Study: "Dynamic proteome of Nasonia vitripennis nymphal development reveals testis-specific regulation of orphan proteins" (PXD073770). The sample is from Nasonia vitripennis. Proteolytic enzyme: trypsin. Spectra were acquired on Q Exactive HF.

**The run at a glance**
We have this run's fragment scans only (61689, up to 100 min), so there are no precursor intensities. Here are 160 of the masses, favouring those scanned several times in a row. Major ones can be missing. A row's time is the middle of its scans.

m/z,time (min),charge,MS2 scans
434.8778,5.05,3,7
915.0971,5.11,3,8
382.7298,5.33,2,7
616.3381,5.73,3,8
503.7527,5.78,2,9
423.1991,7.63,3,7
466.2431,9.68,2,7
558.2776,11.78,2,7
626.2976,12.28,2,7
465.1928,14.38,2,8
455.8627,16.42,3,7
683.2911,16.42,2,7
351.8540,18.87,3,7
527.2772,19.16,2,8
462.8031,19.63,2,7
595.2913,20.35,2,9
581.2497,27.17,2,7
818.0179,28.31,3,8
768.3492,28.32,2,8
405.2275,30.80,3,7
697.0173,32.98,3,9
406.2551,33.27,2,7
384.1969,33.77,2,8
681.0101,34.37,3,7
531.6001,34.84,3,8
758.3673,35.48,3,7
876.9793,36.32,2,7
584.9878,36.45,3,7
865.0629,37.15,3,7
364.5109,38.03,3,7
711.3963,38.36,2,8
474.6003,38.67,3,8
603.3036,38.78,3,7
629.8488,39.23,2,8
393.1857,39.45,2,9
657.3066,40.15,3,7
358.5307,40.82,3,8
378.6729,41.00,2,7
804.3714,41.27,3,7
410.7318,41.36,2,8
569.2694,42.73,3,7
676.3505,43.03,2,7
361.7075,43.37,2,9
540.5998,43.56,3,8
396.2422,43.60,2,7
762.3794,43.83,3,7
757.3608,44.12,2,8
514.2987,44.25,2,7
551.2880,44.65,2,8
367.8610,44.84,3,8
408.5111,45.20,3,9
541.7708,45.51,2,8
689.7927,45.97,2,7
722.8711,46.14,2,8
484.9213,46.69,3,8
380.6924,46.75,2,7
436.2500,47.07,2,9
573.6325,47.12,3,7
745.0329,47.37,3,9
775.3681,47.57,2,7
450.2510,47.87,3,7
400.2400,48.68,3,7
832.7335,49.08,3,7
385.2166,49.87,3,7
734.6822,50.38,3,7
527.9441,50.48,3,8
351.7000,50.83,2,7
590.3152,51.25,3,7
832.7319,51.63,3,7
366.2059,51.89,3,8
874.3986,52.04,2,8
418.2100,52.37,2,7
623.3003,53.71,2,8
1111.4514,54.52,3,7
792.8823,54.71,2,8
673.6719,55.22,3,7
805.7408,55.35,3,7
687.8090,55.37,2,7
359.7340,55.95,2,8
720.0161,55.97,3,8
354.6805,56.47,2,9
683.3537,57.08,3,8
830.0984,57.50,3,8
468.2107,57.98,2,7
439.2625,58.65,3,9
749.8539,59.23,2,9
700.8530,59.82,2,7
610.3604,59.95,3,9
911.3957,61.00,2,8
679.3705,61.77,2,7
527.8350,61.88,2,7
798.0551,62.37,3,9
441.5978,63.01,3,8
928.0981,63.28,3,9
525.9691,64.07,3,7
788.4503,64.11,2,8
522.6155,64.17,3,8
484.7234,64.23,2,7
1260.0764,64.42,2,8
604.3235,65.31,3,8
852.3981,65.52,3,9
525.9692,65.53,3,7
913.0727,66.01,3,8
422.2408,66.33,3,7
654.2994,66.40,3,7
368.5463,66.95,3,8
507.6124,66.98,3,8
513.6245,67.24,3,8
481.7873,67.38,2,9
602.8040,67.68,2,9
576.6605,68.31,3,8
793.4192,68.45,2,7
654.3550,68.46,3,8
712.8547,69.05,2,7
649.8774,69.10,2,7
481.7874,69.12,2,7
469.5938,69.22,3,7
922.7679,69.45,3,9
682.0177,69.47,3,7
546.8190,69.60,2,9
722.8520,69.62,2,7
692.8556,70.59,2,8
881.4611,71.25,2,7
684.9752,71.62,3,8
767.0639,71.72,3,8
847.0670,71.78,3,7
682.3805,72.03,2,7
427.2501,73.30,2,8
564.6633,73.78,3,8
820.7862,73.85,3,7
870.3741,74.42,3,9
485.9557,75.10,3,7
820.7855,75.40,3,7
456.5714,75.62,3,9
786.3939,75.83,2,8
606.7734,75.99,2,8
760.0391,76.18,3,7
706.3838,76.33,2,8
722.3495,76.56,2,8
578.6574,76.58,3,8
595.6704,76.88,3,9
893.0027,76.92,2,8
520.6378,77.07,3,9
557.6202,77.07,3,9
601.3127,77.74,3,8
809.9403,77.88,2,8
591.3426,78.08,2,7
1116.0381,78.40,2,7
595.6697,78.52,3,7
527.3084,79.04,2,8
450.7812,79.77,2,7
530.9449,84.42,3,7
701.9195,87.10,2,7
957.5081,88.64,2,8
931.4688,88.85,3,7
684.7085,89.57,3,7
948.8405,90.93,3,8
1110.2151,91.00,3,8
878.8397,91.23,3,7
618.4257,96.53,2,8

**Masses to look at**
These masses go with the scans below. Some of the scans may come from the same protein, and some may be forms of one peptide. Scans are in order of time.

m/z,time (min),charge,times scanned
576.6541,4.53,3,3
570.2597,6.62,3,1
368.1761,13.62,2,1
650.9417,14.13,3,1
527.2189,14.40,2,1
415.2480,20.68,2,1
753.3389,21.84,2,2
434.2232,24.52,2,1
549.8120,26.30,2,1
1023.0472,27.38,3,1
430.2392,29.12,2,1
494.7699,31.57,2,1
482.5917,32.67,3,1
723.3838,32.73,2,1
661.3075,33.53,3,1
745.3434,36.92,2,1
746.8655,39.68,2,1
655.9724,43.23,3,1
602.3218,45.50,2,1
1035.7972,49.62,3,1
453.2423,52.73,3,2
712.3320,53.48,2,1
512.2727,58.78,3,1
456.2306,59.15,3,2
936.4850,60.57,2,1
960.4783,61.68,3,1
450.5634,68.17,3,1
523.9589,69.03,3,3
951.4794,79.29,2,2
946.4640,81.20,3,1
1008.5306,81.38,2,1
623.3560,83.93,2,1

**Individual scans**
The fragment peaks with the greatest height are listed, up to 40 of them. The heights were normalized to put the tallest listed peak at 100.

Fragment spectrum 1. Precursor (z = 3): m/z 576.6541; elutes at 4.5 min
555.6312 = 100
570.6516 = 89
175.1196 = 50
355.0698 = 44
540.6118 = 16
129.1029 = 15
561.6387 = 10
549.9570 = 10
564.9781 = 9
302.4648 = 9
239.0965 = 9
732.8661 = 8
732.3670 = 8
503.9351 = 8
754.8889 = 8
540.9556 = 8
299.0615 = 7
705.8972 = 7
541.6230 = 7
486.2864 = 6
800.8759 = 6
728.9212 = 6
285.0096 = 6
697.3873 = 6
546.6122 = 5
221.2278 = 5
Possible identities: unidentified

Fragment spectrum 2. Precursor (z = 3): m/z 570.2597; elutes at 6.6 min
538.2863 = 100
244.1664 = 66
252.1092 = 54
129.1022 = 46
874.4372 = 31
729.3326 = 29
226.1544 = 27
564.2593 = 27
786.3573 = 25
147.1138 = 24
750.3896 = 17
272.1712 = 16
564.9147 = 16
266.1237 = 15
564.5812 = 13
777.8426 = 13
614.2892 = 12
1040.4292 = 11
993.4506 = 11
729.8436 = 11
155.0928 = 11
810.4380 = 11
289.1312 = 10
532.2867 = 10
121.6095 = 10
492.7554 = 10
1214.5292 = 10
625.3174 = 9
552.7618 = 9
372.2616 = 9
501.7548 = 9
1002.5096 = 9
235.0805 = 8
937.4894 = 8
Possible identities:
1) HNTEGINC(+57.02)NHC(+57.02)KPK (confidence 0.99)
Protein: Laminin subunit alpha (A0A7M7Q8R6)
Fragment matches: 147.11 -> y1, 244.17 -> y2, 372.26 -> y3, 532.29 -> y4, 614.29 -> y10²⁺, 729.33 -> y12²⁺, 786.36 -> y13²⁺, 252.11 -> b2, 1040.43 -> b9, 129.10 -> y1-H2O, 226.15 -> y2-H2O, 777.84 -> y13-NH3²⁺, 235.08 -> b2-NH3, 564.26 -> precursor-H2O³⁺, 564.58 -> precursor-NH3³⁺, 289.13 -> int. C(+57.02)K, 564.91 -> precursor-NH3³⁺ iso1

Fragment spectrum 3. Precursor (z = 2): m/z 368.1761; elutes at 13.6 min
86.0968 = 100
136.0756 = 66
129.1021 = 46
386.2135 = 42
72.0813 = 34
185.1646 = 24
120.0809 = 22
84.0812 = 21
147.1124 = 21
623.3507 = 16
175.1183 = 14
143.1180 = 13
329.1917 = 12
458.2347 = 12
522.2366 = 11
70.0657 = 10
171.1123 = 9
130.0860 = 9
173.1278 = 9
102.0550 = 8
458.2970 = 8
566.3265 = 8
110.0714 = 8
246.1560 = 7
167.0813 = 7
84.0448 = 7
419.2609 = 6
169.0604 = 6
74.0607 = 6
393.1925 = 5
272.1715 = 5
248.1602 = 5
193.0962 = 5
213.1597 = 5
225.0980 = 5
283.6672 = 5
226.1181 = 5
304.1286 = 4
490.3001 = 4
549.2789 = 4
Possible identities:
1) EGYGGPR (confidence 0.99)
Protein: Laminin subunit alpha (A0A7M7Q8R6)
Fragment matches: 175.12 -> y1, 272.17 -> y2, 329.19 -> y3, 386.21 -> y4, 549.28 -> y5, 169.06 -> b2-H2O, 102.06 -> a1, 70.07 -> Imm-P, 84.04 -> Imm-E-H2O, 136.08 -> Imm-Y

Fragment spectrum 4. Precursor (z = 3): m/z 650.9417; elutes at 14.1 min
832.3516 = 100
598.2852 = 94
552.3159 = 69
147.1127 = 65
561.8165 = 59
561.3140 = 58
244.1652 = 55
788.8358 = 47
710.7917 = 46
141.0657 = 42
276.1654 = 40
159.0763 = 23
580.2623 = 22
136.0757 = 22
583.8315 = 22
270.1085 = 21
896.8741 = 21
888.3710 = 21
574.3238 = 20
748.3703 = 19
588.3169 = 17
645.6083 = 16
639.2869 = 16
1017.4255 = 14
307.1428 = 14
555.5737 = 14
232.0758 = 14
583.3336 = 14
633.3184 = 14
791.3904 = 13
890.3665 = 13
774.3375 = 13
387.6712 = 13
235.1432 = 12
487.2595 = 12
Possible identities:
1) GTESGVC(+57.02)DKQDGHC(+57.02)LC(+57.02)K (confidence 0.99)
Protein: Laminin subunit alpha (A0A7M7Q8R6)
Fragment matches: 147.11 -> y1, 307.14 -> y2, 580.26 -> y4, 774.34 -> y6, 387.67 -> y6²⁺, 1017.43 -> y8, 710.79 -> y11²⁺, 788.84 -> y13²⁺, 832.35 -> y14²⁺, 896.87 -> y15²⁺, 159.08 -> b2, 141.07 -> b2-H2O, 270.11 -> b3-H2O

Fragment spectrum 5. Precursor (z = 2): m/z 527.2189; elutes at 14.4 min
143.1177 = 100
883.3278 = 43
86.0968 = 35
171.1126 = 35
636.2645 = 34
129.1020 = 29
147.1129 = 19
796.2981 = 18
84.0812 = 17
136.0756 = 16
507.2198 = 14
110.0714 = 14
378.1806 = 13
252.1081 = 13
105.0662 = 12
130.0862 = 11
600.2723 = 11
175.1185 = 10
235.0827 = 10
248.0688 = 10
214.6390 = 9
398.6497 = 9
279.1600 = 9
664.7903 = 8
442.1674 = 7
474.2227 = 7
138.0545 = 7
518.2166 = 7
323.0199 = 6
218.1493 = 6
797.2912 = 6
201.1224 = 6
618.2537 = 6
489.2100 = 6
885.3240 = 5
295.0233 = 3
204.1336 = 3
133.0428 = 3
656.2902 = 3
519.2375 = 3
Possible identities:
1) GLSC(+57.02)EEC(+57.02)AK (confidence 0.99)
Protein: Laminin subunit alpha (A0A7M7Q8R6)
Fragment matches: 147.11 -> y1, 218.15 -> y2, 378.18 -> y3, 507.22 -> y4, 636.26 -> y5, 796.30 -> y6, 398.65 -> y6²⁺, 883.33 -> y7, 442.17 -> y7²⁺, 171.11 -> b2, 129.10 -> y1-H2O, 130.09 -> y1-NH3, 201.12 -> y2-NH3, 489.21 -> y4-H2O, 618.25 -> y5-H2O, 143.12 -> a2, 518.22 -> precursor-H2O²⁺, 248.07 -> int. SC(+57.02), 84.08 -> Imm-K-NH3, 86.10 -> Imm-L/I, 133.04 -> Imm-C(cam)

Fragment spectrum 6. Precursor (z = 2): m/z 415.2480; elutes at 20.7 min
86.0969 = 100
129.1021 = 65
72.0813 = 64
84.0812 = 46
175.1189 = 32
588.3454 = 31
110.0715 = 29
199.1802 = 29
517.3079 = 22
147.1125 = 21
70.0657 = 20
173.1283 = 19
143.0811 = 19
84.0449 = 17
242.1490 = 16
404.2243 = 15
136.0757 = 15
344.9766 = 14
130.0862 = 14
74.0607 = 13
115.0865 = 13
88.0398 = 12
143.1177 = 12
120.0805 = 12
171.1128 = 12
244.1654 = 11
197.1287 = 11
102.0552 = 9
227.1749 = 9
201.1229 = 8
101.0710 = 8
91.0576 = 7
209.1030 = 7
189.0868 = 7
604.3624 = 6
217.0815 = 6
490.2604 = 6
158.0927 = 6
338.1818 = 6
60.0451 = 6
Possible identities:
1) AAVAITQR (confidence 0.99)
Protein: Laminin subunit alpha (A0A7M7Q8R6)
Fragment matches: 175.12 -> y1, 404.22 -> y3, 517.31 -> y4, 588.35 -> y5, 143.08 -> b2, 242.15 -> b3, 158.09 -> y1-NH3, 115.09 -> a2, 143.12 -> int. AV-CO, 171.11 -> int. AV, 72.08 -> Imm-V, 74.06 -> Imm-T, 84.04 -> Imm-Q-NH3, 86.10 -> Imm-L/I, 101.07 -> Imm-Q

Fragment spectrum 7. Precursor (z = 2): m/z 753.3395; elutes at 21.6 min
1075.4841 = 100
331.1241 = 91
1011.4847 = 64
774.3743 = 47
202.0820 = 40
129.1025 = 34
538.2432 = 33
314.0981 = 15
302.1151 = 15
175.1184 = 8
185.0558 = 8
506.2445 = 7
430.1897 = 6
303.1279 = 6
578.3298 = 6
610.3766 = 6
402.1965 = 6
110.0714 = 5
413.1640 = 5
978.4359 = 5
Possible identities:
1) SNEVPGM(+15.99)PSEASQR selected as M+1 (confidence 0.85)
2) other (confidence 0.15)
Protein: Laminin subunit alpha (A0A7M7Q8R6)
Fragment matches: 175.12 -> y1, 774.37 -> y7, 978.44 -> y9, 1075.48 -> y10, 538.24 -> y10²⁺, 202.08 -> b2, 331.12 -> b3, 430.19 -> b4, 1011.48 -> y10-CH4SO, 506.24 -> y10-CH4SO²⁺, 185.06 -> b2-NH3, 314.10 -> b3-NH3, 413.16 -> b4-NH3, 303.13 -> a3, 402.20 -> a4, 302.12 -> int. PGM(+15.99)

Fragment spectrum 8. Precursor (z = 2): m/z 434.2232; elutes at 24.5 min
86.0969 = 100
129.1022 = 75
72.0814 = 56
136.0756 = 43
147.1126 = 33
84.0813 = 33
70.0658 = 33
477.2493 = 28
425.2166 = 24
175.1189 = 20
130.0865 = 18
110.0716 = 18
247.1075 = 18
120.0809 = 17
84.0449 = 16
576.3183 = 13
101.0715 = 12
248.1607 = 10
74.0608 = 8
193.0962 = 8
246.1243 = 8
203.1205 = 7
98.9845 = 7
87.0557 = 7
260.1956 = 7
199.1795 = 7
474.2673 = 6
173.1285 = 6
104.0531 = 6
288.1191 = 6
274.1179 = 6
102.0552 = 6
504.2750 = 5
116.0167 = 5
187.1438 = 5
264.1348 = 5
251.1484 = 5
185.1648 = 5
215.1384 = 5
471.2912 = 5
Possible identities:
1) QYVGC(+57.02)IK (confidence 0.99)
Protein: Laminin subunit alpha (A0A7M7Q8R6)
Fragment matches: 147.11 -> y1, 260.20 -> y2, 477.25 -> y4, 576.32 -> y5, 129.10 -> y1-H2O, 130.09 -> y1-NH3, 274.12 -> b2-H2O, 101.07 -> a1, 264.13 -> a2, 425.22 -> precursor-H2O²⁺, 72.08 -> Imm-V, 84.04 -> Imm-Q-NH3, 84.08 -> Imm-K-NH3, 86.10 -> Imm-L/I, 136.08 -> Imm-Y

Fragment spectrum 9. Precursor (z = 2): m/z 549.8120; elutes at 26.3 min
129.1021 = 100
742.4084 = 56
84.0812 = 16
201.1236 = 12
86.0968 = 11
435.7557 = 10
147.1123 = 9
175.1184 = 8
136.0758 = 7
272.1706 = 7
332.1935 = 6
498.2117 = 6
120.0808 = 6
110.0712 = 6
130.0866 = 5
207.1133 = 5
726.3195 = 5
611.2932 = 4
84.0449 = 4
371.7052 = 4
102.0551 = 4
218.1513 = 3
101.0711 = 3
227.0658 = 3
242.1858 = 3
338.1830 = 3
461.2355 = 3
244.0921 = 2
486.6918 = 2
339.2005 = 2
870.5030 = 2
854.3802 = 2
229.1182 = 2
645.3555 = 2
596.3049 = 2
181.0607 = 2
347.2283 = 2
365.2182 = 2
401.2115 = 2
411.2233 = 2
Possible identities:
1) DLKPALENAK (confidence 0.99)
Protein: Laminin subunit alpha (A0A7M7Q8R6)
Fragment matches: 147.11 -> y1, 218.15 -> y2, 332.19 -> y3, 461.24 -> y4, 645.36 -> y6, 742.41 -> y7, 371.71 -> y7²⁺, 870.50 -> y8, 435.76 -> y8²⁺, 229.12 -> b2, 129.10 -> y1-H2O, 130.09 -> y1-NH3, 339.20 -> b3-H2O, 201.12 -> a2, 411.22 -> int. PALE, 596.30 -> int. PALENA, 84.04 -> Imm-E-H2O, 84.08 -> Imm-K-NH3, 86.10 -> Imm-L/I, 102.06 -> Imm-E
Likely also present: EDQDLC(+57.02)YR, 2+, precursor 549.73. Ions: 175.12 -> y1, 338.18 -> y2, 498.21 -> y3, 611.29 -> y4, 726.32 -> y5, 854.38 -> y6

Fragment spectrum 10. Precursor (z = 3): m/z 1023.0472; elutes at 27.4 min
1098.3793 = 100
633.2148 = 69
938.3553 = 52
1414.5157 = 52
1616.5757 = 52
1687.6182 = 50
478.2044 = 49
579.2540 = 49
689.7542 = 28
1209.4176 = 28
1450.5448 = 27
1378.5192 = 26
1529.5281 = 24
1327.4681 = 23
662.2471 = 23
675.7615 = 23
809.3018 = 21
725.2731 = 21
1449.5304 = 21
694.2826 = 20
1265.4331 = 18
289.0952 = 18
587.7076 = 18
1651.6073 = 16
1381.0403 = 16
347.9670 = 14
Possible identities:
1) C(+57.02)QGC(+57.02)RPC(+57.02)DC(+57.02)ALASDSTQC(+57.02)EDDTGNC(+57.02)K selected as M+2 (confidence 0.99)
Protein: Laminin subunit alpha (A0A7M7Q8R6)
Fragment matches: 478.20 -> y4, 579.25 -> y5, 694.28 -> y6, 809.30 -> y7, 938.36 -> y8, 1098.38 -> y9, 1327.47 -> y11, 1414.52 -> y12, 1529.53 -> y13, 1616.58 -> y14, 1687.62 -> y15, 289.10 -> b2, 662.25 -> b5, 1265.43 -> b10, 633.21 -> b10²⁺, 1378.52 -> b11, 689.75 -> b11²⁺, 1449.53 -> b12, 725.27 -> b12²⁺, 1651.61 -> b14, 1209.42 -> y10-NH3, 1450.54 -> b12 iso1

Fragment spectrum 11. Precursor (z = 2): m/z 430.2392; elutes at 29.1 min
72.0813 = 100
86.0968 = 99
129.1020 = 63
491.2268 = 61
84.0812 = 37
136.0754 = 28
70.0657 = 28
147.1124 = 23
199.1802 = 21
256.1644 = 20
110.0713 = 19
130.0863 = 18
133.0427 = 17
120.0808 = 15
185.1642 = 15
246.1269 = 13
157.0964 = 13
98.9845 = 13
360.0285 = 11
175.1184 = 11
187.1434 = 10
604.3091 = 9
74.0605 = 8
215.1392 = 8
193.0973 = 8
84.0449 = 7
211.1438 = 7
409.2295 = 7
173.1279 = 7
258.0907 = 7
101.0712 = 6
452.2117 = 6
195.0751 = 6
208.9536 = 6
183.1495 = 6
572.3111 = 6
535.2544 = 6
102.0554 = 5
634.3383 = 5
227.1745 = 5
Possible identities:
1) VGVIPC(+57.02)SK (confidence 0.99)
Protein: Laminin subunit alpha (A0A7M7Q8R6)
Fragment matches: 147.11 -> y1, 491.23 -> y4, 604.31 -> y5, 157.10 -> b2, 256.16 -> b3, 130.09 -> y1-NH3, 129.10 -> a2, 183.15 -> int. IP-CO, 211.14 -> int. IP, 258.09 -> int. PC(+57.02), 70.07 -> Imm-P, 72.08 -> Imm-V, 84.08 -> Imm-K-NH3, 86.10 -> Imm-L/I, 133.04 -> Imm-C(cam)

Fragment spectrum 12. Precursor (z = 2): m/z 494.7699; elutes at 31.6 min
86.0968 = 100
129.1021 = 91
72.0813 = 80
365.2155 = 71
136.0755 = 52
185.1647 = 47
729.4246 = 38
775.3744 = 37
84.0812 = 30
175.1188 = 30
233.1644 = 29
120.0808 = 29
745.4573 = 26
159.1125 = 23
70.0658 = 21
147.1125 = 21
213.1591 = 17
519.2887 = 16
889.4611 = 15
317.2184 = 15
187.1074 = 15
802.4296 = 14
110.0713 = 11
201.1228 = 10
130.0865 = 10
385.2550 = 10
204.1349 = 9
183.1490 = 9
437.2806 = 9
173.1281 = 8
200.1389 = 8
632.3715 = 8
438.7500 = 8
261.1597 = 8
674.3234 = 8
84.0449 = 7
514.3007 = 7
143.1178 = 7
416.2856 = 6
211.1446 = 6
Possible identities:
1) VSGDDVVIGK (confidence 0.99)
Protein: DNA-directed RNA polymerase subunit beta (A0A7M7QEI8)
Fragment matches: 147.11 -> y1, 204.13 -> y2, 317.22 -> y3, 416.29 -> y4, 802.43 -> y8, 889.46 -> y9, 187.11 -> b2, 129.10 -> y1-H2O, 130.09 -> y1-NH3, 159.11 -> a2, 72.08 -> Imm-V, 84.08 -> Imm-K-NH3, 86.10 -> Imm-L/I

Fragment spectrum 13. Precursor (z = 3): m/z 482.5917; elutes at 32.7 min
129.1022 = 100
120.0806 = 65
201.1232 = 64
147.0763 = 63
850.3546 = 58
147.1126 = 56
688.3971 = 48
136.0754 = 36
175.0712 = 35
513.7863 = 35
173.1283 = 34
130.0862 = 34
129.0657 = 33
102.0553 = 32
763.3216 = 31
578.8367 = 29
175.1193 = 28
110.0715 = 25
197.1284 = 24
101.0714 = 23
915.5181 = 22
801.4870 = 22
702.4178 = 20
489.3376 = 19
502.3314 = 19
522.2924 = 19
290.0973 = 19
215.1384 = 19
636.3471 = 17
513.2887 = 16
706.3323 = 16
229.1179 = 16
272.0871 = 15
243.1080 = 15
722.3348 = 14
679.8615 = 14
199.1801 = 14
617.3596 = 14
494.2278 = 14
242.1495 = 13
Possible identities:
1) SSDIQNIADKNIK (confidence 0.99)
Protein: Laminin subunit alpha (A0A7M7Q8R6)
Fragment matches: 147.11 -> y1, 502.33 -> y4, 617.36 -> y5, 688.40 -> y6, 801.49 -> y7, 915.52 -> y8, 522.29 -> y9²⁺, 578.84 -> y10²⁺, 636.35 -> y11²⁺, 679.86 -> y12²⁺, 175.07 -> b2, 290.10 -> b3, 129.10 -> y1-H2O, 130.09 -> y1-NH3, 513.29 -> y9-H2O²⁺, 513.79 -> y9-NH3²⁺, 272.09 -> b3-H2O, 147.08 -> a2, 201.12 -> int. DI-CO, 229.12 -> int. DI, 242.15 -> int. IQ, 243.11 -> int. QN, 101.07 -> Imm-Q

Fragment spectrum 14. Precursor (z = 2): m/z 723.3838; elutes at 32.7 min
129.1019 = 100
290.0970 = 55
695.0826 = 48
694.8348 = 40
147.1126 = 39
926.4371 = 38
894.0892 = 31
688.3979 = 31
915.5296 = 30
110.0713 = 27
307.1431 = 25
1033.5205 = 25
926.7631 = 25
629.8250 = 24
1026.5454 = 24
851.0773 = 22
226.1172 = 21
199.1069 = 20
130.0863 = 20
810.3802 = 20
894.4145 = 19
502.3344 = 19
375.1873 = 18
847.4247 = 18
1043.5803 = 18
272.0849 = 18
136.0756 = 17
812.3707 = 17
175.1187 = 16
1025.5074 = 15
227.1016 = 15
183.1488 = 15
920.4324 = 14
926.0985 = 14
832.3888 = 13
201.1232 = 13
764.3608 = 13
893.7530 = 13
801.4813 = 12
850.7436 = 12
The same neutral mass as scan 13, at another charge and at about the same time. The peaks in common include that scan's b3, y1, y4, y6, y7 and y8.
Possible identities:
1) SSDIQNIADKNIK (confidence 0.99)
Protein: Laminin subunit alpha (A0A7M7Q8R6)
Fragment matches: 147.11 -> y1, 502.33 -> y4, 688.40 -> y6, 801.48 -> y7, 915.53 -> y8, 1043.58 -> y9, 290.10 -> b3, 129.10 -> y1-H2O, 130.09 -> y1-NH3, 272.08 -> b3-H2O, 812.37 -> b8-NH3

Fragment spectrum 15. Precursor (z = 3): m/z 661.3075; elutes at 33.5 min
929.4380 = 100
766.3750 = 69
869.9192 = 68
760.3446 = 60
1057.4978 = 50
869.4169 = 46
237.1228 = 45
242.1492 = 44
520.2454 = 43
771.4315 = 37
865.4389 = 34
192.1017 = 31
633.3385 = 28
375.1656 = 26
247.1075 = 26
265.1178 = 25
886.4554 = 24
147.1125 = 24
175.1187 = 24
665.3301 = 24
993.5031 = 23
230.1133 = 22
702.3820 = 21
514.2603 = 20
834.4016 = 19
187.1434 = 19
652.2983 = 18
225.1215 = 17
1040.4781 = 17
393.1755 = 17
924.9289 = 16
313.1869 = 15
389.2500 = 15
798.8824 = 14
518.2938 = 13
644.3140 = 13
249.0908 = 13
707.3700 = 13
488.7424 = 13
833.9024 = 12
Possible identities:
1) TM(+15.99)TLPENDDELDSTTKR (confidence 0.90)
Protein: DNA-directed RNA polymerase subunit beta (A0A7M7QEI8)
Fragment matches: 175.12 -> y1, 707.37 -> y6, 760.34 -> y13²⁺, 249.09 -> b2

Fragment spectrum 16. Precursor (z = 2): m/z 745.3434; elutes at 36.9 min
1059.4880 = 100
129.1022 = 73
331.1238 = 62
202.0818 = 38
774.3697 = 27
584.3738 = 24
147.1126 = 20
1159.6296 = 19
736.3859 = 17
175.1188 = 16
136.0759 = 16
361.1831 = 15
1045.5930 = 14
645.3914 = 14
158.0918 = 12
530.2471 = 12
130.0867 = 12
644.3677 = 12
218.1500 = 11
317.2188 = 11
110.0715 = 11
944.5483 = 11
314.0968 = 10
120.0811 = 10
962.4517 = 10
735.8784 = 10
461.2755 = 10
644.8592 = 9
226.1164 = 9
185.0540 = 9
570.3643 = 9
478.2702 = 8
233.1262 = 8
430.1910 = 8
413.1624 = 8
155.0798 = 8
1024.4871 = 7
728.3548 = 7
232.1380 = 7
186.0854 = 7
Possible identities:
1) SNEVPGMPSEASQR selected as M+1 (confidence 0.90)
Protein: Laminin subunit alpha (A0A7M7Q8R6)
Fragment matches: 175.12 -> y1, 774.37 -> y7, 1059.49 -> y10, 530.25 -> y10²⁺, 202.08 -> b2, 331.12 -> b3, 430.19 -> b4, 158.09 -> y1-NH3, 185.05 -> b2-NH3, 314.10 -> b3-NH3, 413.16 -> b4-NH3, 155.08 -> int. PG

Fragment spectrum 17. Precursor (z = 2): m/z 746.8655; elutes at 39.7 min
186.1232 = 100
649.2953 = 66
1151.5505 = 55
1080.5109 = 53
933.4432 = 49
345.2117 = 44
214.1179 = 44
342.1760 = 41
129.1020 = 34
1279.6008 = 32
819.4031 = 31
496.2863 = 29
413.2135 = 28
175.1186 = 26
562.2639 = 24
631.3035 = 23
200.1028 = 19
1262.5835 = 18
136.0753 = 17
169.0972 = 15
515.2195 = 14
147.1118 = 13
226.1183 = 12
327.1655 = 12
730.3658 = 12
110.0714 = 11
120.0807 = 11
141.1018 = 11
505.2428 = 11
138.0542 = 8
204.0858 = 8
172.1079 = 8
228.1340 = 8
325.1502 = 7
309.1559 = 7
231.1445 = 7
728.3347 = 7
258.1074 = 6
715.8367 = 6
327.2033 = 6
Possible identities:
1) NVQAFNAVSGC(+57.02)PTK (confidence 0.99)
Protein: Laminin subunit alpha (A0A7M7Q8R6)
Fragment matches: 147.11 -> y1, 345.21 -> y3, 505.24 -> y4, 562.26 -> y5, 649.30 -> y6, 819.40 -> y8, 933.44 -> y9, 1080.51 -> y10, 1151.55 -> y11, 1279.60 -> y12, 214.12 -> b2, 342.18 -> b3, 413.21 -> b4, 129.10 -> y1-H2O, 327.20 -> y3-H2O, 1262.58 -> y12-NH3, 631.30 -> y12-H2O²⁺, 325.15 -> b3-NH3, 728.33 -> b7-NH3, 186.12 -> a2, 172.11 -> int. QA-CO, 200.10 -> int. QA, 228.13 -> int. VQ, 120.08 -> Imm-F

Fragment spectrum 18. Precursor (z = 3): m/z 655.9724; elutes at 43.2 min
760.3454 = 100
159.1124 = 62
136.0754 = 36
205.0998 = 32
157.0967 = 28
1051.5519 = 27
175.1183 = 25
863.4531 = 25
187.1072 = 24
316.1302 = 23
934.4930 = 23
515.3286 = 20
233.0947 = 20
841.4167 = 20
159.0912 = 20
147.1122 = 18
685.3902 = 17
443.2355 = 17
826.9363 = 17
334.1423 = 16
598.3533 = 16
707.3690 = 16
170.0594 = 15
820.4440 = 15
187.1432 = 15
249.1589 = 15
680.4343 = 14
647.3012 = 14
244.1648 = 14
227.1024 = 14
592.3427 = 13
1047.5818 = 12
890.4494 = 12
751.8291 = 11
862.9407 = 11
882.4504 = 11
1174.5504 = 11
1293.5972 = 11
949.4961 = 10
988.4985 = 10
Relative to scan 15, the neutral mass is about 16.01 Da lighter. The peaks in common include that scan's y1, y6 and y13²⁺.
Possible identities:
1) TMTLPENDDELDSTTKR (confidence 0.99)
Protein: DNA-directed RNA polymerase subunit beta (A0A7M7QEI8)
Fragment matches: 175.12 -> y1, 592.34 -> y5, 707.37 -> y6, 820.44 -> y7, 949.50 -> y8, 1293.60 -> y11, 647.30 -> y11²⁺, 760.35 -> y13²⁺, 233.09 -> b2, 334.14 -> b3, 751.83 -> y13-NH3²⁺, 316.13 -> b3-H2O, 205.10 -> a2, 443.24 -> int. MTLP
Likely also present: KPLIEVIGESSESPEKPK, 3+, precursor 656.36. Ions: 147.11 -> y1, 244.16 -> y2, 598.35 -> y5, 680.43 -> b6, 685.39 -> y6, 988.50 -> y9, 1174.55 -> y11

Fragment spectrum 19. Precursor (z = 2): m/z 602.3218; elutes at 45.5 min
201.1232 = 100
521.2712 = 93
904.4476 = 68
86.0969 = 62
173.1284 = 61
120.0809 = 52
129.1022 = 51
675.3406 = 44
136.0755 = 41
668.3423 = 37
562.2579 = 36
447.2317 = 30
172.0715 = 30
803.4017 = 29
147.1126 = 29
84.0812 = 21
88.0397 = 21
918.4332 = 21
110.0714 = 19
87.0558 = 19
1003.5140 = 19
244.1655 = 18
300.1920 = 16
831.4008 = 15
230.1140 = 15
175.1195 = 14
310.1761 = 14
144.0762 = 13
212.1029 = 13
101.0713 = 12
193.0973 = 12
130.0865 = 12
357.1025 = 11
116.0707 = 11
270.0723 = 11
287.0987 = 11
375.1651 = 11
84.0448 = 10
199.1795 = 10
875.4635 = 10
Possible identities:
1) SLVTQLDGNTR (confidence 0.99)
Protein: Laminin subunit alpha (A0A7M7Q8R6)
Fragment matches: 175.12 -> y1, 447.23 -> y4, 562.26 -> y5, 675.34 -> y6, 803.40 -> y7, 904.45 -> y8, 1003.51 -> y9, 201.12 -> b2, 300.19 -> b3, 173.13 -> a2, 144.08 -> int. GN-CO, 172.07 -> int. GN, 212.10 -> int. TQ-H2O, 230.11 -> int. TQ, 287.10 -> int. DGN, 84.04 -> Imm-Q-NH3, 86.10 -> Imm-L/I, 87.06 -> Imm-N, 88.04 -> Imm-D, 101.07 -> Imm-Q

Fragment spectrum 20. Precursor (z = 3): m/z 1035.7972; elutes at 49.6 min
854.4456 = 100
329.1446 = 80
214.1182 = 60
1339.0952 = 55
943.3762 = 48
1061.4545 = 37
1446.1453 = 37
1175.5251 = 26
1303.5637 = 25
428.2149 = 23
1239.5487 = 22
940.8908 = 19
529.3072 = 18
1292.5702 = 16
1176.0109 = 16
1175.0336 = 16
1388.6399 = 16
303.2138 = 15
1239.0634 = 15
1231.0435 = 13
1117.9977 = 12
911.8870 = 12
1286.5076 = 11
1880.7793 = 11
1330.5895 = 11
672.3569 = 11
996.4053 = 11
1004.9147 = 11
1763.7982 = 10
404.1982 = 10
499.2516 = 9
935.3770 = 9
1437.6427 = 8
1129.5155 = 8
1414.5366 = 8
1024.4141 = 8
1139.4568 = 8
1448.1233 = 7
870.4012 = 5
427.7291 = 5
Possible identities:
1) NVDVAEQNIIQGQQC(+57.02)DYC(+57.02)DPNNPEKR selected as M+1 (confidence 0.99)
Protein: Laminin subunit alpha (A0A7M7Q8R6)
Fragment matches: 303.21 -> y2, 529.31 -> y4, 854.45 -> y7, 427.73 -> y7²⁺, 1129.52 -> y9, 1292.57 -> y10, 1880.78 -> y15, 940.89 -> y15²⁺, 1004.91 -> y16²⁺, 1061.45 -> y17²⁺, 1118.00 -> y18²⁺, 1175.03 -> y19²⁺, 1239.06 -> y20²⁺, 1303.56 -> y21²⁺, 1339.10 -> y22²⁺, 1388.64 -> y23²⁺, 1446.15 -> y24²⁺, 214.12 -> b2, 329.14 -> b3, 428.21 -> b4, 499.25 -> b5, 870.40 -> b8, 996.41 -> y16-NH3²⁺, 1330.59 -> y22-NH3²⁺, 1437.64 -> y24-NH3²⁺, 1175.53 -> y19²⁺ iso1

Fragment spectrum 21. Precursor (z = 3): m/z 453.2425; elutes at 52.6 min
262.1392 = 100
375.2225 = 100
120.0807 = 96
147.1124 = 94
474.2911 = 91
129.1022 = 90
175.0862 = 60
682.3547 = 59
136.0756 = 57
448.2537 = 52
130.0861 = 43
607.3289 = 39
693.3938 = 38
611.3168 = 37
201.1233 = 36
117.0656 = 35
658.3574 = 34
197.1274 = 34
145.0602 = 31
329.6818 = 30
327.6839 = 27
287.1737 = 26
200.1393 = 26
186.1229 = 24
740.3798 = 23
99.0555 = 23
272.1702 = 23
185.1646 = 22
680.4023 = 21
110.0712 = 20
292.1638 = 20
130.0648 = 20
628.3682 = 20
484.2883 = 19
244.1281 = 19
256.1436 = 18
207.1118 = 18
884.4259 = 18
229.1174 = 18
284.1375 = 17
Possible identities:
1) QIDIEMDIKPR (confidence 0.60)
2) PVEEKEEKIEK (confidence 0.05)
3) other (confidence 0.35)
More than one sequence is compatible with the scan.
Protein: Laminin subunit alpha (A0A7M7Q8R6), if the peptide is right
Fragment matches for the first candidate: 272.17 -> y2, 628.37 -> y5

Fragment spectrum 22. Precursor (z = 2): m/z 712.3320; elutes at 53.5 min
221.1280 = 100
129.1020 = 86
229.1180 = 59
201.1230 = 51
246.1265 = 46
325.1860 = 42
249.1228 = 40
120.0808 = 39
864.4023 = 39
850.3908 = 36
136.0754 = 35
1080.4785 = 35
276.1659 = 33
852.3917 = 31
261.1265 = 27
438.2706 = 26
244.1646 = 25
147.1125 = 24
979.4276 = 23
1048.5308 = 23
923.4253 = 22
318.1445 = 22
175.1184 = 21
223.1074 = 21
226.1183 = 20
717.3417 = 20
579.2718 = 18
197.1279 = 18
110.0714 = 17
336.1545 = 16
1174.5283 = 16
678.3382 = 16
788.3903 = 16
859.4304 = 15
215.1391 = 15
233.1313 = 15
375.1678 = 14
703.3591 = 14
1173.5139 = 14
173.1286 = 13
Possible identities:
1) C(+57.02)IEGVFPEASDAK selected as M+1 (confidence 0.55)
2) other (confidence 0.45)
Protein: Laminin subunit alpha (A0A7M7Q8R6), if the peptide is right
Fragment matches: 147.11 -> y1, 717.34 -> y7, 864.40 -> y8, 129.10 -> y1-H2O, 201.12 -> y2-NH3, 246.13 -> a2, 375.17 -> a3, 120.08 -> Imm-F

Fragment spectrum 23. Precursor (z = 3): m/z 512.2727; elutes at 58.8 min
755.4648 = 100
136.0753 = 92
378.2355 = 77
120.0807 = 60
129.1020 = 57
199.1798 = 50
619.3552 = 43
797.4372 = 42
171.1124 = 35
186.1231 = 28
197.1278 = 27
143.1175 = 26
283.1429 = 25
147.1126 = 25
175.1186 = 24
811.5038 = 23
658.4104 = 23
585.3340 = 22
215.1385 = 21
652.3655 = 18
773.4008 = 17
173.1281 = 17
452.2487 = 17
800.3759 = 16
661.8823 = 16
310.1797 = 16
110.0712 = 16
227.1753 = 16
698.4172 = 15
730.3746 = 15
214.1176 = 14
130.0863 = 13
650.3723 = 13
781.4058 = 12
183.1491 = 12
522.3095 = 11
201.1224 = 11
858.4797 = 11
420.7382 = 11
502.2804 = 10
Possible identities:
1) YFYSIKDINVGGR selected as M+3 (confidence 0.60)
2) other (confidence 0.40)
Protein: Laminin subunit alpha (A0A7M7Q8R6), if the peptide is right
Fragment matches: 175.12 -> y1, 502.28 -> y5, 730.37 -> y7, 858.48 -> y8, 420.74 -> y8-H2O²⁺, 283.14 -> a2, 214.12 -> int. VGG, 120.08 -> Imm-F, 136.08 -> Imm-Y

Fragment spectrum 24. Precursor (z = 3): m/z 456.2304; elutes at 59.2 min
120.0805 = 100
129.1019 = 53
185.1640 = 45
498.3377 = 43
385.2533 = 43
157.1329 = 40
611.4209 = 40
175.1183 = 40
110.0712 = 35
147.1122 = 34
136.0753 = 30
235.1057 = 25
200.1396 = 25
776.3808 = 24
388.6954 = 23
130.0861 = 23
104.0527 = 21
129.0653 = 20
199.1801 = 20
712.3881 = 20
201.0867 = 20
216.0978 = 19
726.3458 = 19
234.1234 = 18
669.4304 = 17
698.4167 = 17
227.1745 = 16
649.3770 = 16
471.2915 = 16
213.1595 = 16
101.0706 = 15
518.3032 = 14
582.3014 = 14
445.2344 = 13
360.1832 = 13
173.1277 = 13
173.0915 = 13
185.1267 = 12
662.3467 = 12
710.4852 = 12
Possible identities:
1) TNNFLGHLM(+15.99)FR selected as M+1 (confidence 0.98)
Protein: Laminin subunit alpha (A0A7M7Q8R6)
Fragment matches: 175.12 -> y1, 582.30 -> y4, 360.18 -> y5²⁺, 776.38 -> y6, 388.70 -> y6²⁺, 445.23 -> y7²⁺, 216.10 -> b2, 518.30 -> y4-CH4SO, 712.39 -> y6-CH4SO, 104.05 -> Imm-M, 110.07 -> Imm-H, 120.08 -> Imm-F

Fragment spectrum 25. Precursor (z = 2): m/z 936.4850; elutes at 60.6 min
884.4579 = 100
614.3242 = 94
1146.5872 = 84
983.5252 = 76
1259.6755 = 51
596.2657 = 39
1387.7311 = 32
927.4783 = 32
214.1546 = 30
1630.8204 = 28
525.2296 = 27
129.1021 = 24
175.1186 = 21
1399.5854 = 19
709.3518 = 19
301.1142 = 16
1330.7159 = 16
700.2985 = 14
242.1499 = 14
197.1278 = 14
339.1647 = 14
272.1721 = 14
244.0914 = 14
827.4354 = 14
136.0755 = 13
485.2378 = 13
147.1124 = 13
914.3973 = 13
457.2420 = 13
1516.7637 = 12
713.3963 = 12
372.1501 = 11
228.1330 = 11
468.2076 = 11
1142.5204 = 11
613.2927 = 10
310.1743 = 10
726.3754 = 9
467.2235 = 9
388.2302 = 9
Possible identities:
1) QINEGALYVGNVPENVR (confidence 0.99)
Protein: Laminin subunit alpha (A0A7M7Q8R6)
Fragment matches: 175.12 -> y1, 388.23 -> y3, 614.32 -> y5, 713.40 -> y6, 827.44 -> y7, 884.46 -> y8, 983.53 -> y9, 1146.59 -> y10, 1259.68 -> y11, 1330.72 -> y12, 1387.73 -> y13, 1516.76 -> y14, 1630.82 -> y15, 242.15 -> b2, 485.24 -> b4, 613.29 -> b6, 726.38 -> b7, 339.16 -> b3-NH3, 467.22 -> b4-H2O, 468.21 -> b4-NH3, 525.23 -> b5-NH3, 596.27 -> b6-NH3, 709.35 -> b7-NH3, 214.15 -> a2, 457.24 -> a4, 927.48 -> precursor-H2O²⁺, 197.13 -> int. VP, 228.13 -> int. IN, 244.09 -> int. NE, 301.11 -> int. NEG, 372.15 -> int. NEGA, 136.08 -> Imm-Y

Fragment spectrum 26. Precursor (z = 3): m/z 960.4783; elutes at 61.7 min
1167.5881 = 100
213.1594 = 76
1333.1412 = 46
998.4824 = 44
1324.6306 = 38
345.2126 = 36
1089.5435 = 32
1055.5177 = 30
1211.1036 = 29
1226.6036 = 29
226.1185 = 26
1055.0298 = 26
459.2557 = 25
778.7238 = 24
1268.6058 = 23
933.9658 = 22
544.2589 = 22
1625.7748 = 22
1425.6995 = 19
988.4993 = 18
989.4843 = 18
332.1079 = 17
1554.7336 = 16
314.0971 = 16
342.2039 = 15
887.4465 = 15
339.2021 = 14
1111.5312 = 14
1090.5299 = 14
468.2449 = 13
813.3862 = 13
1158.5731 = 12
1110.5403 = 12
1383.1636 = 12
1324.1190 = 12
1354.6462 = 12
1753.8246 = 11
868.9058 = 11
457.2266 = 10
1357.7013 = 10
Possible identities:
1) IVEDSPQIELQAEAQHTTGEIENPTK selected as M+2 (confidence 0.99)
Protein: DNA-directed RNA polymerase subunit beta (A0A7M7QEI8)
Fragment matches: 345.21 -> y3, 459.26 -> y4, 887.45 -> y8, 988.50 -> y9, 1089.54 -> y10, 1226.60 -> y11, 1354.65 -> y12, 1425.70 -> y13, 1554.73 -> y14, 1625.77 -> y15, 813.39 -> y15²⁺, 1753.82 -> y16, 933.97 -> y17²⁺, 998.48 -> y18²⁺, 1055.03 -> y19²⁺, 1167.59 -> y21²⁺, 1211.10 -> y22²⁺, 1268.61 -> y23²⁺, 1333.14 -> y24²⁺, 213.16 -> b2, 342.20 -> b3, 457.23 -> b4, 544.26 -> b5, 868.91 -> y16-NH3²⁺, 989.48 -> y18-H2O²⁺, 1110.54 -> y20-NH3²⁺, 1158.57 -> y21-H2O²⁺, 1324.12 -> y24-H2O²⁺, 1324.63 -> y24-NH3²⁺, 226.12 -> int. PQ, 314.10 -> int. EDS-H2O, 332.11 -> int. EDS, 339.20 -> int. PQI, 468.24 -> int. PQIE

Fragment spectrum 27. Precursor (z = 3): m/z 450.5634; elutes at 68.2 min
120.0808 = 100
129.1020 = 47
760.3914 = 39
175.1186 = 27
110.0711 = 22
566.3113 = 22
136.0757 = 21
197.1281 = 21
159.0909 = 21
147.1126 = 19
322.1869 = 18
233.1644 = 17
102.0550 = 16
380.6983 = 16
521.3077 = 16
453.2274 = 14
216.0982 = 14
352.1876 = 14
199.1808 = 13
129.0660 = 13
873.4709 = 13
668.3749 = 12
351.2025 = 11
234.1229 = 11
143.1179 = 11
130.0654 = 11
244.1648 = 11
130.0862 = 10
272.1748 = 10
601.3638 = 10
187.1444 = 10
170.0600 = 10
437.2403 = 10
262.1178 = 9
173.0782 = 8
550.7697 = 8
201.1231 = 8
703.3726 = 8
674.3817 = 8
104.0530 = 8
Possible identities:
1) TNNFLGHLMFR (confidence 0.99)
Protein: Laminin subunit alpha (A0A7M7Q8R6)
Fragment matches: 175.12 -> y1, 322.19 -> y2, 453.23 -> y3, 566.31 -> y4, 703.37 -> y5, 352.19 -> y5²⁺, 760.39 -> y6, 380.70 -> y6²⁺, 873.47 -> y7, 437.24 -> y7²⁺, 216.10 -> b2, 234.12 -> int. NF-CO, 262.12 -> int. NF, 104.05 -> Imm-M, 110.07 -> Imm-H, 120.08 -> Imm-F

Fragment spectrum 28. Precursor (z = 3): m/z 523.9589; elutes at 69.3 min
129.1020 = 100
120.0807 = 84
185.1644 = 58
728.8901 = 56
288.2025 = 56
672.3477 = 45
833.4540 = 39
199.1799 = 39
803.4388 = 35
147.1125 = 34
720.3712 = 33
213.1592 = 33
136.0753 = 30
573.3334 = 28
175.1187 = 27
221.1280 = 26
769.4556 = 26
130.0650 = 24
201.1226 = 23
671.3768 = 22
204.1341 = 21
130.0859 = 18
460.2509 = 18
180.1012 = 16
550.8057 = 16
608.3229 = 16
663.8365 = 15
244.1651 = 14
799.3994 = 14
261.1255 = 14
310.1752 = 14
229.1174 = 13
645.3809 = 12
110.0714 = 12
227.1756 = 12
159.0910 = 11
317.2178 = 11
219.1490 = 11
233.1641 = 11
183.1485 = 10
Possible identities:
1) IDNALREAQEILGK (confidence 0.90)
Protein: Laminin subunit alpha (A0A7M7Q8R6)
Fragment matches: 147.11 -> y1, 204.13 -> y2, 317.22 -> y3, 671.38 -> y12²⁺, 728.89 -> y13²⁺, 229.12 -> b2, 129.10 -> y1-H2O, 130.09 -> y1-NH3, 720.37 -> y13-NH3²⁺, 201.12 -> a2

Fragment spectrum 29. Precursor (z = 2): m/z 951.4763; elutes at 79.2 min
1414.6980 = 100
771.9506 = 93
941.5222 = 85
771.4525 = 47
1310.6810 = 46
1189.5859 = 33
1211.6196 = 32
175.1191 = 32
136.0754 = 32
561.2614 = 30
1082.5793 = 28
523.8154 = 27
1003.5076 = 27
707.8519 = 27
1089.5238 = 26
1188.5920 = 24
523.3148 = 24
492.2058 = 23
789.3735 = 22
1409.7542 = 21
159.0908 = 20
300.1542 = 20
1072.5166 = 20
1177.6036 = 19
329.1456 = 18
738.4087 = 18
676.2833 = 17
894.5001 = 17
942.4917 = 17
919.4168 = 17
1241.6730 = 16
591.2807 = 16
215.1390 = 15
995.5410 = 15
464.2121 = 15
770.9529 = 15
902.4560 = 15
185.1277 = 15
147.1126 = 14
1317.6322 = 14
Possible identities:
1) AGAEYVVESTGVFTTIEK selected as M+1 (confidence 0.90)
Protein: Glyceraldehyde-3-phosphate dehydrogenase (100118170, A0A7M7QU19)
Fragment matches: 147.11 -> y1, 738.41 -> y6, 894.50 -> y8, 995.54 -> y9, 1082.58 -> y10, 1211.62 -> y11, 1310.68 -> y12, 1409.75 -> y13, 329.15 -> b4, 492.21 -> b5, 591.28 -> b6, 464.21 -> a5, 136.08 -> Imm-Y

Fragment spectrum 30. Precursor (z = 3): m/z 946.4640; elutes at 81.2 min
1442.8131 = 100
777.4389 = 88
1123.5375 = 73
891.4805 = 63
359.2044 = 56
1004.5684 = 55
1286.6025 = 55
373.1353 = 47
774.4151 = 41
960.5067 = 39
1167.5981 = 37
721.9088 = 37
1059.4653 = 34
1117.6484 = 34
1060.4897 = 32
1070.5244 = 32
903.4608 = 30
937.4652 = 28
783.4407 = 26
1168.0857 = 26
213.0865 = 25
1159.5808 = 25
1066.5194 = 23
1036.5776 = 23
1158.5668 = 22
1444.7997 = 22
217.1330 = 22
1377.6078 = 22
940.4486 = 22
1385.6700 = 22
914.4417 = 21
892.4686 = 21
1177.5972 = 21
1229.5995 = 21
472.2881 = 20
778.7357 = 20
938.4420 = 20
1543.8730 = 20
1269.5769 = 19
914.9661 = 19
Possible identities:
1) QEDMPFSC(+57.02)EGLTPDIIINPHAIPSR (confidence 0.90)
Protein: DNA-directed RNA polymerase subunit beta (A0A7M7QEI8)
Fragment matches: 359.20 -> y3, 472.29 -> y4, 777.44 -> y7, 891.48 -> y8, 1004.57 -> y9, 1117.65 -> y10, 1442.81 -> y13, 721.91 -> y13²⁺, 1543.87 -> y14, 1167.60 -> y21²⁺, 373.14 -> b3, 940.45 -> precursor-H2O³⁺, 213.09 -> int. PD

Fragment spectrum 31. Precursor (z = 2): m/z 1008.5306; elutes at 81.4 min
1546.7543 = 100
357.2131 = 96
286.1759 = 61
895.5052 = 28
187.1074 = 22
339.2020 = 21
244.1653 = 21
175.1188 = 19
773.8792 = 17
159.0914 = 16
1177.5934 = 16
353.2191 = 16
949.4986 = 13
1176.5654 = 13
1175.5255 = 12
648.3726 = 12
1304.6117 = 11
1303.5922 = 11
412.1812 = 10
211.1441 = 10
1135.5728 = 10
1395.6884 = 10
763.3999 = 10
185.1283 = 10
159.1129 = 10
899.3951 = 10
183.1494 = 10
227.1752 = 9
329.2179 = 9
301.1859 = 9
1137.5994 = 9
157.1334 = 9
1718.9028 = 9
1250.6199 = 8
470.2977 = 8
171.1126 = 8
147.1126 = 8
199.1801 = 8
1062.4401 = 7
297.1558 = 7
Possible identities:
1) SVVAIPAQDWSVDYLQPK (confidence 0.99)
Protein: Laminin subunit alpha (A0A7M7Q8R6)
Fragment matches: 147.11 -> y1, 244.17 -> y2, 648.37 -> y5, 763.40 -> y6, 949.50 -> y8, 1135.57 -> y9, 1546.75 -> y13, 773.88 -> y13²⁺, 187.11 -> b2, 286.18 -> b3, 357.21 -> b4, 470.30 -> b5, 339.20 -> b4-H2O, 159.11 -> a2, 329.22 -> a4, 157.13 -> int. AI-CO, 171.11 -> int. VA, 183.15 -> int. IP-CO, 185.13 -> int. AI, 211.14 -> int. IP, 297.16 -> int. PAQ, 353.22 -> int. AIPA, 412.18 -> int. PAQD, 159.09 -> Imm-W

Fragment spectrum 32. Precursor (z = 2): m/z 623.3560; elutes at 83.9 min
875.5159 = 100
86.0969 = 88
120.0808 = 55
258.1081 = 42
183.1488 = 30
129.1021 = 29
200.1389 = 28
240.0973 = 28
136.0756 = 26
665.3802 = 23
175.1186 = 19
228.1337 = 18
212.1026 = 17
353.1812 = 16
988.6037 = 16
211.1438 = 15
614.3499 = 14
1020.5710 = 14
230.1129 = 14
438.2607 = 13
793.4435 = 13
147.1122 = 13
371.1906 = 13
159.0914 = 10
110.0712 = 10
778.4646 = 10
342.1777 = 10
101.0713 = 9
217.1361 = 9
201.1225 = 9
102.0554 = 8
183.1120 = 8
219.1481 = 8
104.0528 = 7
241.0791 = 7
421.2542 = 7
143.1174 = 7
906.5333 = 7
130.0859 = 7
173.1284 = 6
Possible identities:
1) QEIPIMIVFR (confidence 0.99)
Protein: DNA-directed RNA polymerase subunit beta (A0A7M7QEI8)
Fragment matches: 175.12 -> y1, 421.25 -> y3, 665.38 -> y5, 778.46 -> y6, 875.52 -> y7, 438.26 -> y7²⁺, 988.60 -> y8, 258.11 -> b2, 371.19 -> b3, 240.10 -> b2-H2O, 241.08 -> b2-NH3, 353.18 -> b3-H2O, 101.07 -> a1, 230.11 -> a2, 614.35 -> precursor-H2O²⁺, 183.15 -> int. IP-CO, 211.14 -> int. IP, 86.10 -> Imm-L/I, 102.06 -> Imm-E, 104.05 -> Imm-M, 120.08 -> Imm-F
Likely also present: NLNILDLASFK, 2+, precursor 624.35. Ions: 147.11 -> y1, 228.13 -> b2, 342.18 -> b3, 793.44 -> y7, 906.53 -> y8, 1020.57 -> y9

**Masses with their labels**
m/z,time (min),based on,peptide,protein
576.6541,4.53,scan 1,unknown,-
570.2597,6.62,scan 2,HNTEGINC(+57.02)NHC(+57.02)KPK,Laminin subunit alpha (A0A7M7Q8R6)
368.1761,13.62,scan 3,EGYGGPR,Laminin subunit alpha (A0A7M7Q8R6)
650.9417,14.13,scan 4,GTESGVC(+57.02)DKQDGHC(+57.02)LC(+57.02)K,Laminin subunit alpha (A0A7M7Q8R6)
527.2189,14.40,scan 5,GLSC(+57.02)EEC(+57.02)AK,Laminin subunit alpha (A0A7M7Q8R6)
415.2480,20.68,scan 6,AAVAITQR,Laminin subunit alpha (A0A7M7Q8R6)
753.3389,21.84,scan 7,SNEVPGM(+15.99)PSEASQR selected as M+1,Laminin subunit alpha (A0A7M7Q8R6)
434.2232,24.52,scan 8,QYVGC(+57.02)IK,Laminin subunit alpha (A0A7M7Q8R6)
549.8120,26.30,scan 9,DLKPALENAK,Laminin subunit alpha (A0A7M7Q8R6)
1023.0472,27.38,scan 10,C(+57.02)QGC(+57.02)RPC(+57.02)DC(+57.02)ALASDSTQC(+57.02)EDDTGNC(+57.02)K selected as M+2,Laminin subunit alpha (A0A7M7Q8R6)
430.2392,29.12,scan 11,VGVIPC(+57.02)SK,Laminin subunit alpha (A0A7M7Q8R6)
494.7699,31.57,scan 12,VSGDDVVIGK,DNA-directed RNA polymerase subunit beta (A0A7M7QEI8)
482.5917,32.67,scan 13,SSDIQNIADKNIK,Laminin subunit alpha (A0A7M7Q8R6)
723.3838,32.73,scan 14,SSDIQNIADKNIK,Laminin subunit alpha (A0A7M7Q8R6)
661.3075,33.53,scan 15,TM(+15.99)TLPENDDELDSTTKR,DNA-directed RNA polymerase subunit beta (A0A7M7QEI8)
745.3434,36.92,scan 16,SNEVPGMPSEASQR selected as M+1,Laminin subunit alpha (A0A7M7Q8R6)
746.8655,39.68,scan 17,NVQAFNAVSGC(+57.02)PTK,Laminin subunit alpha (A0A7M7Q8R6)
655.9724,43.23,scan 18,TMTLPENDDELDSTTKR,DNA-directed RNA polymerase subunit beta (A0A7M7QEI8)
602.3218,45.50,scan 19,SLVTQLDGNTR,Laminin subunit alpha (A0A7M7Q8R6)
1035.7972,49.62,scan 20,NVDVAEQNIIQGQQC(+57.02)DYC(+57.02)DPNNPEKR selected as M+1,Laminin subunit alpha (A0A7M7Q8R6)
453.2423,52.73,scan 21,QIDIEMDIKPR (uncertain),"Laminin subunit alpha (A0A7M7Q8R6), if the peptide is right"
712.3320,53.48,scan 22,C(+57.02)IEGVFPEASDAK selected as M+1 (uncertain),"Laminin subunit alpha (A0A7M7Q8R6), if the peptide is right"
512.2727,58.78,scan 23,YFYSIKDINVGGR selected as M+3 (uncertain),"Laminin subunit alpha (A0A7M7Q8R6), if the peptide is right"
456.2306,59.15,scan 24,TNNFLGHLM(+15.99)FR selected as M+1,Laminin subunit alpha (A0A7M7Q8R6)
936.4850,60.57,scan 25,QINEGALYVGNVPENVR,Laminin subunit alpha (A0A7M7Q8R6)
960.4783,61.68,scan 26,IVEDSPQIELQAEAQHTTGEIENPTK selected as M+2,DNA-directed RNA polymerase subunit beta (A0A7M7QEI8)
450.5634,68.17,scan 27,TNNFLGHLMFR,Laminin subunit alpha (A0A7M7Q8R6)
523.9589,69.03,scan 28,IDNALREAQEILGK,Laminin subunit alpha (A0A7M7Q8R6)
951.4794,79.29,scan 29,AGAEYVVESTGVFTTIEK selected as M+1,Glyceraldehyde-3-phosphate dehydrogenase (A0A7M7QU19)
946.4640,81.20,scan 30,QEDMPFSC(+57.02)EGLTPDIIINPHAIPSR,DNA-directed RNA polymerase subunit beta (A0A7M7QEI8)
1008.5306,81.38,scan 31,SVVAIPAQDWSVDYLQPK,Laminin subunit alpha (A0A7M7Q8R6)
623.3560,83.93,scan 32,QEIPIMIVFR,DNA-directed RNA polymerase subunit beta (A0A7M7QEI8)

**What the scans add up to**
- Scans 2, 3, 4, 5, 6, 7, 8, 9, 10, 11, 13, 14, 16, 17, 19, 20, 24, 25, 27, 28 and 31: 18 peptides of Laminin subunit alpha (A0A7M7Q8R6). These scans cover residues 72-97, 249-259, 391-404, 565-588, 1160-1177, 1291-1301, 1787-1795, 2013-2038, 2254-2267, 2395-2408, 2514-2544, 3046-3059, 3176-3192, 3515-3522 and 3672-3678 of its 3706 residues. Scans 21, 22 and 23 may belong here too.
- Scans 12, 15, 18, 26, 30 and 32: 5 peptides of DNA-directed RNA polymerase subunit beta (A0A7M7QEI8). These scans cover residues 57-82, 264-273, 860-886 and 951-975 of its 1174 residues.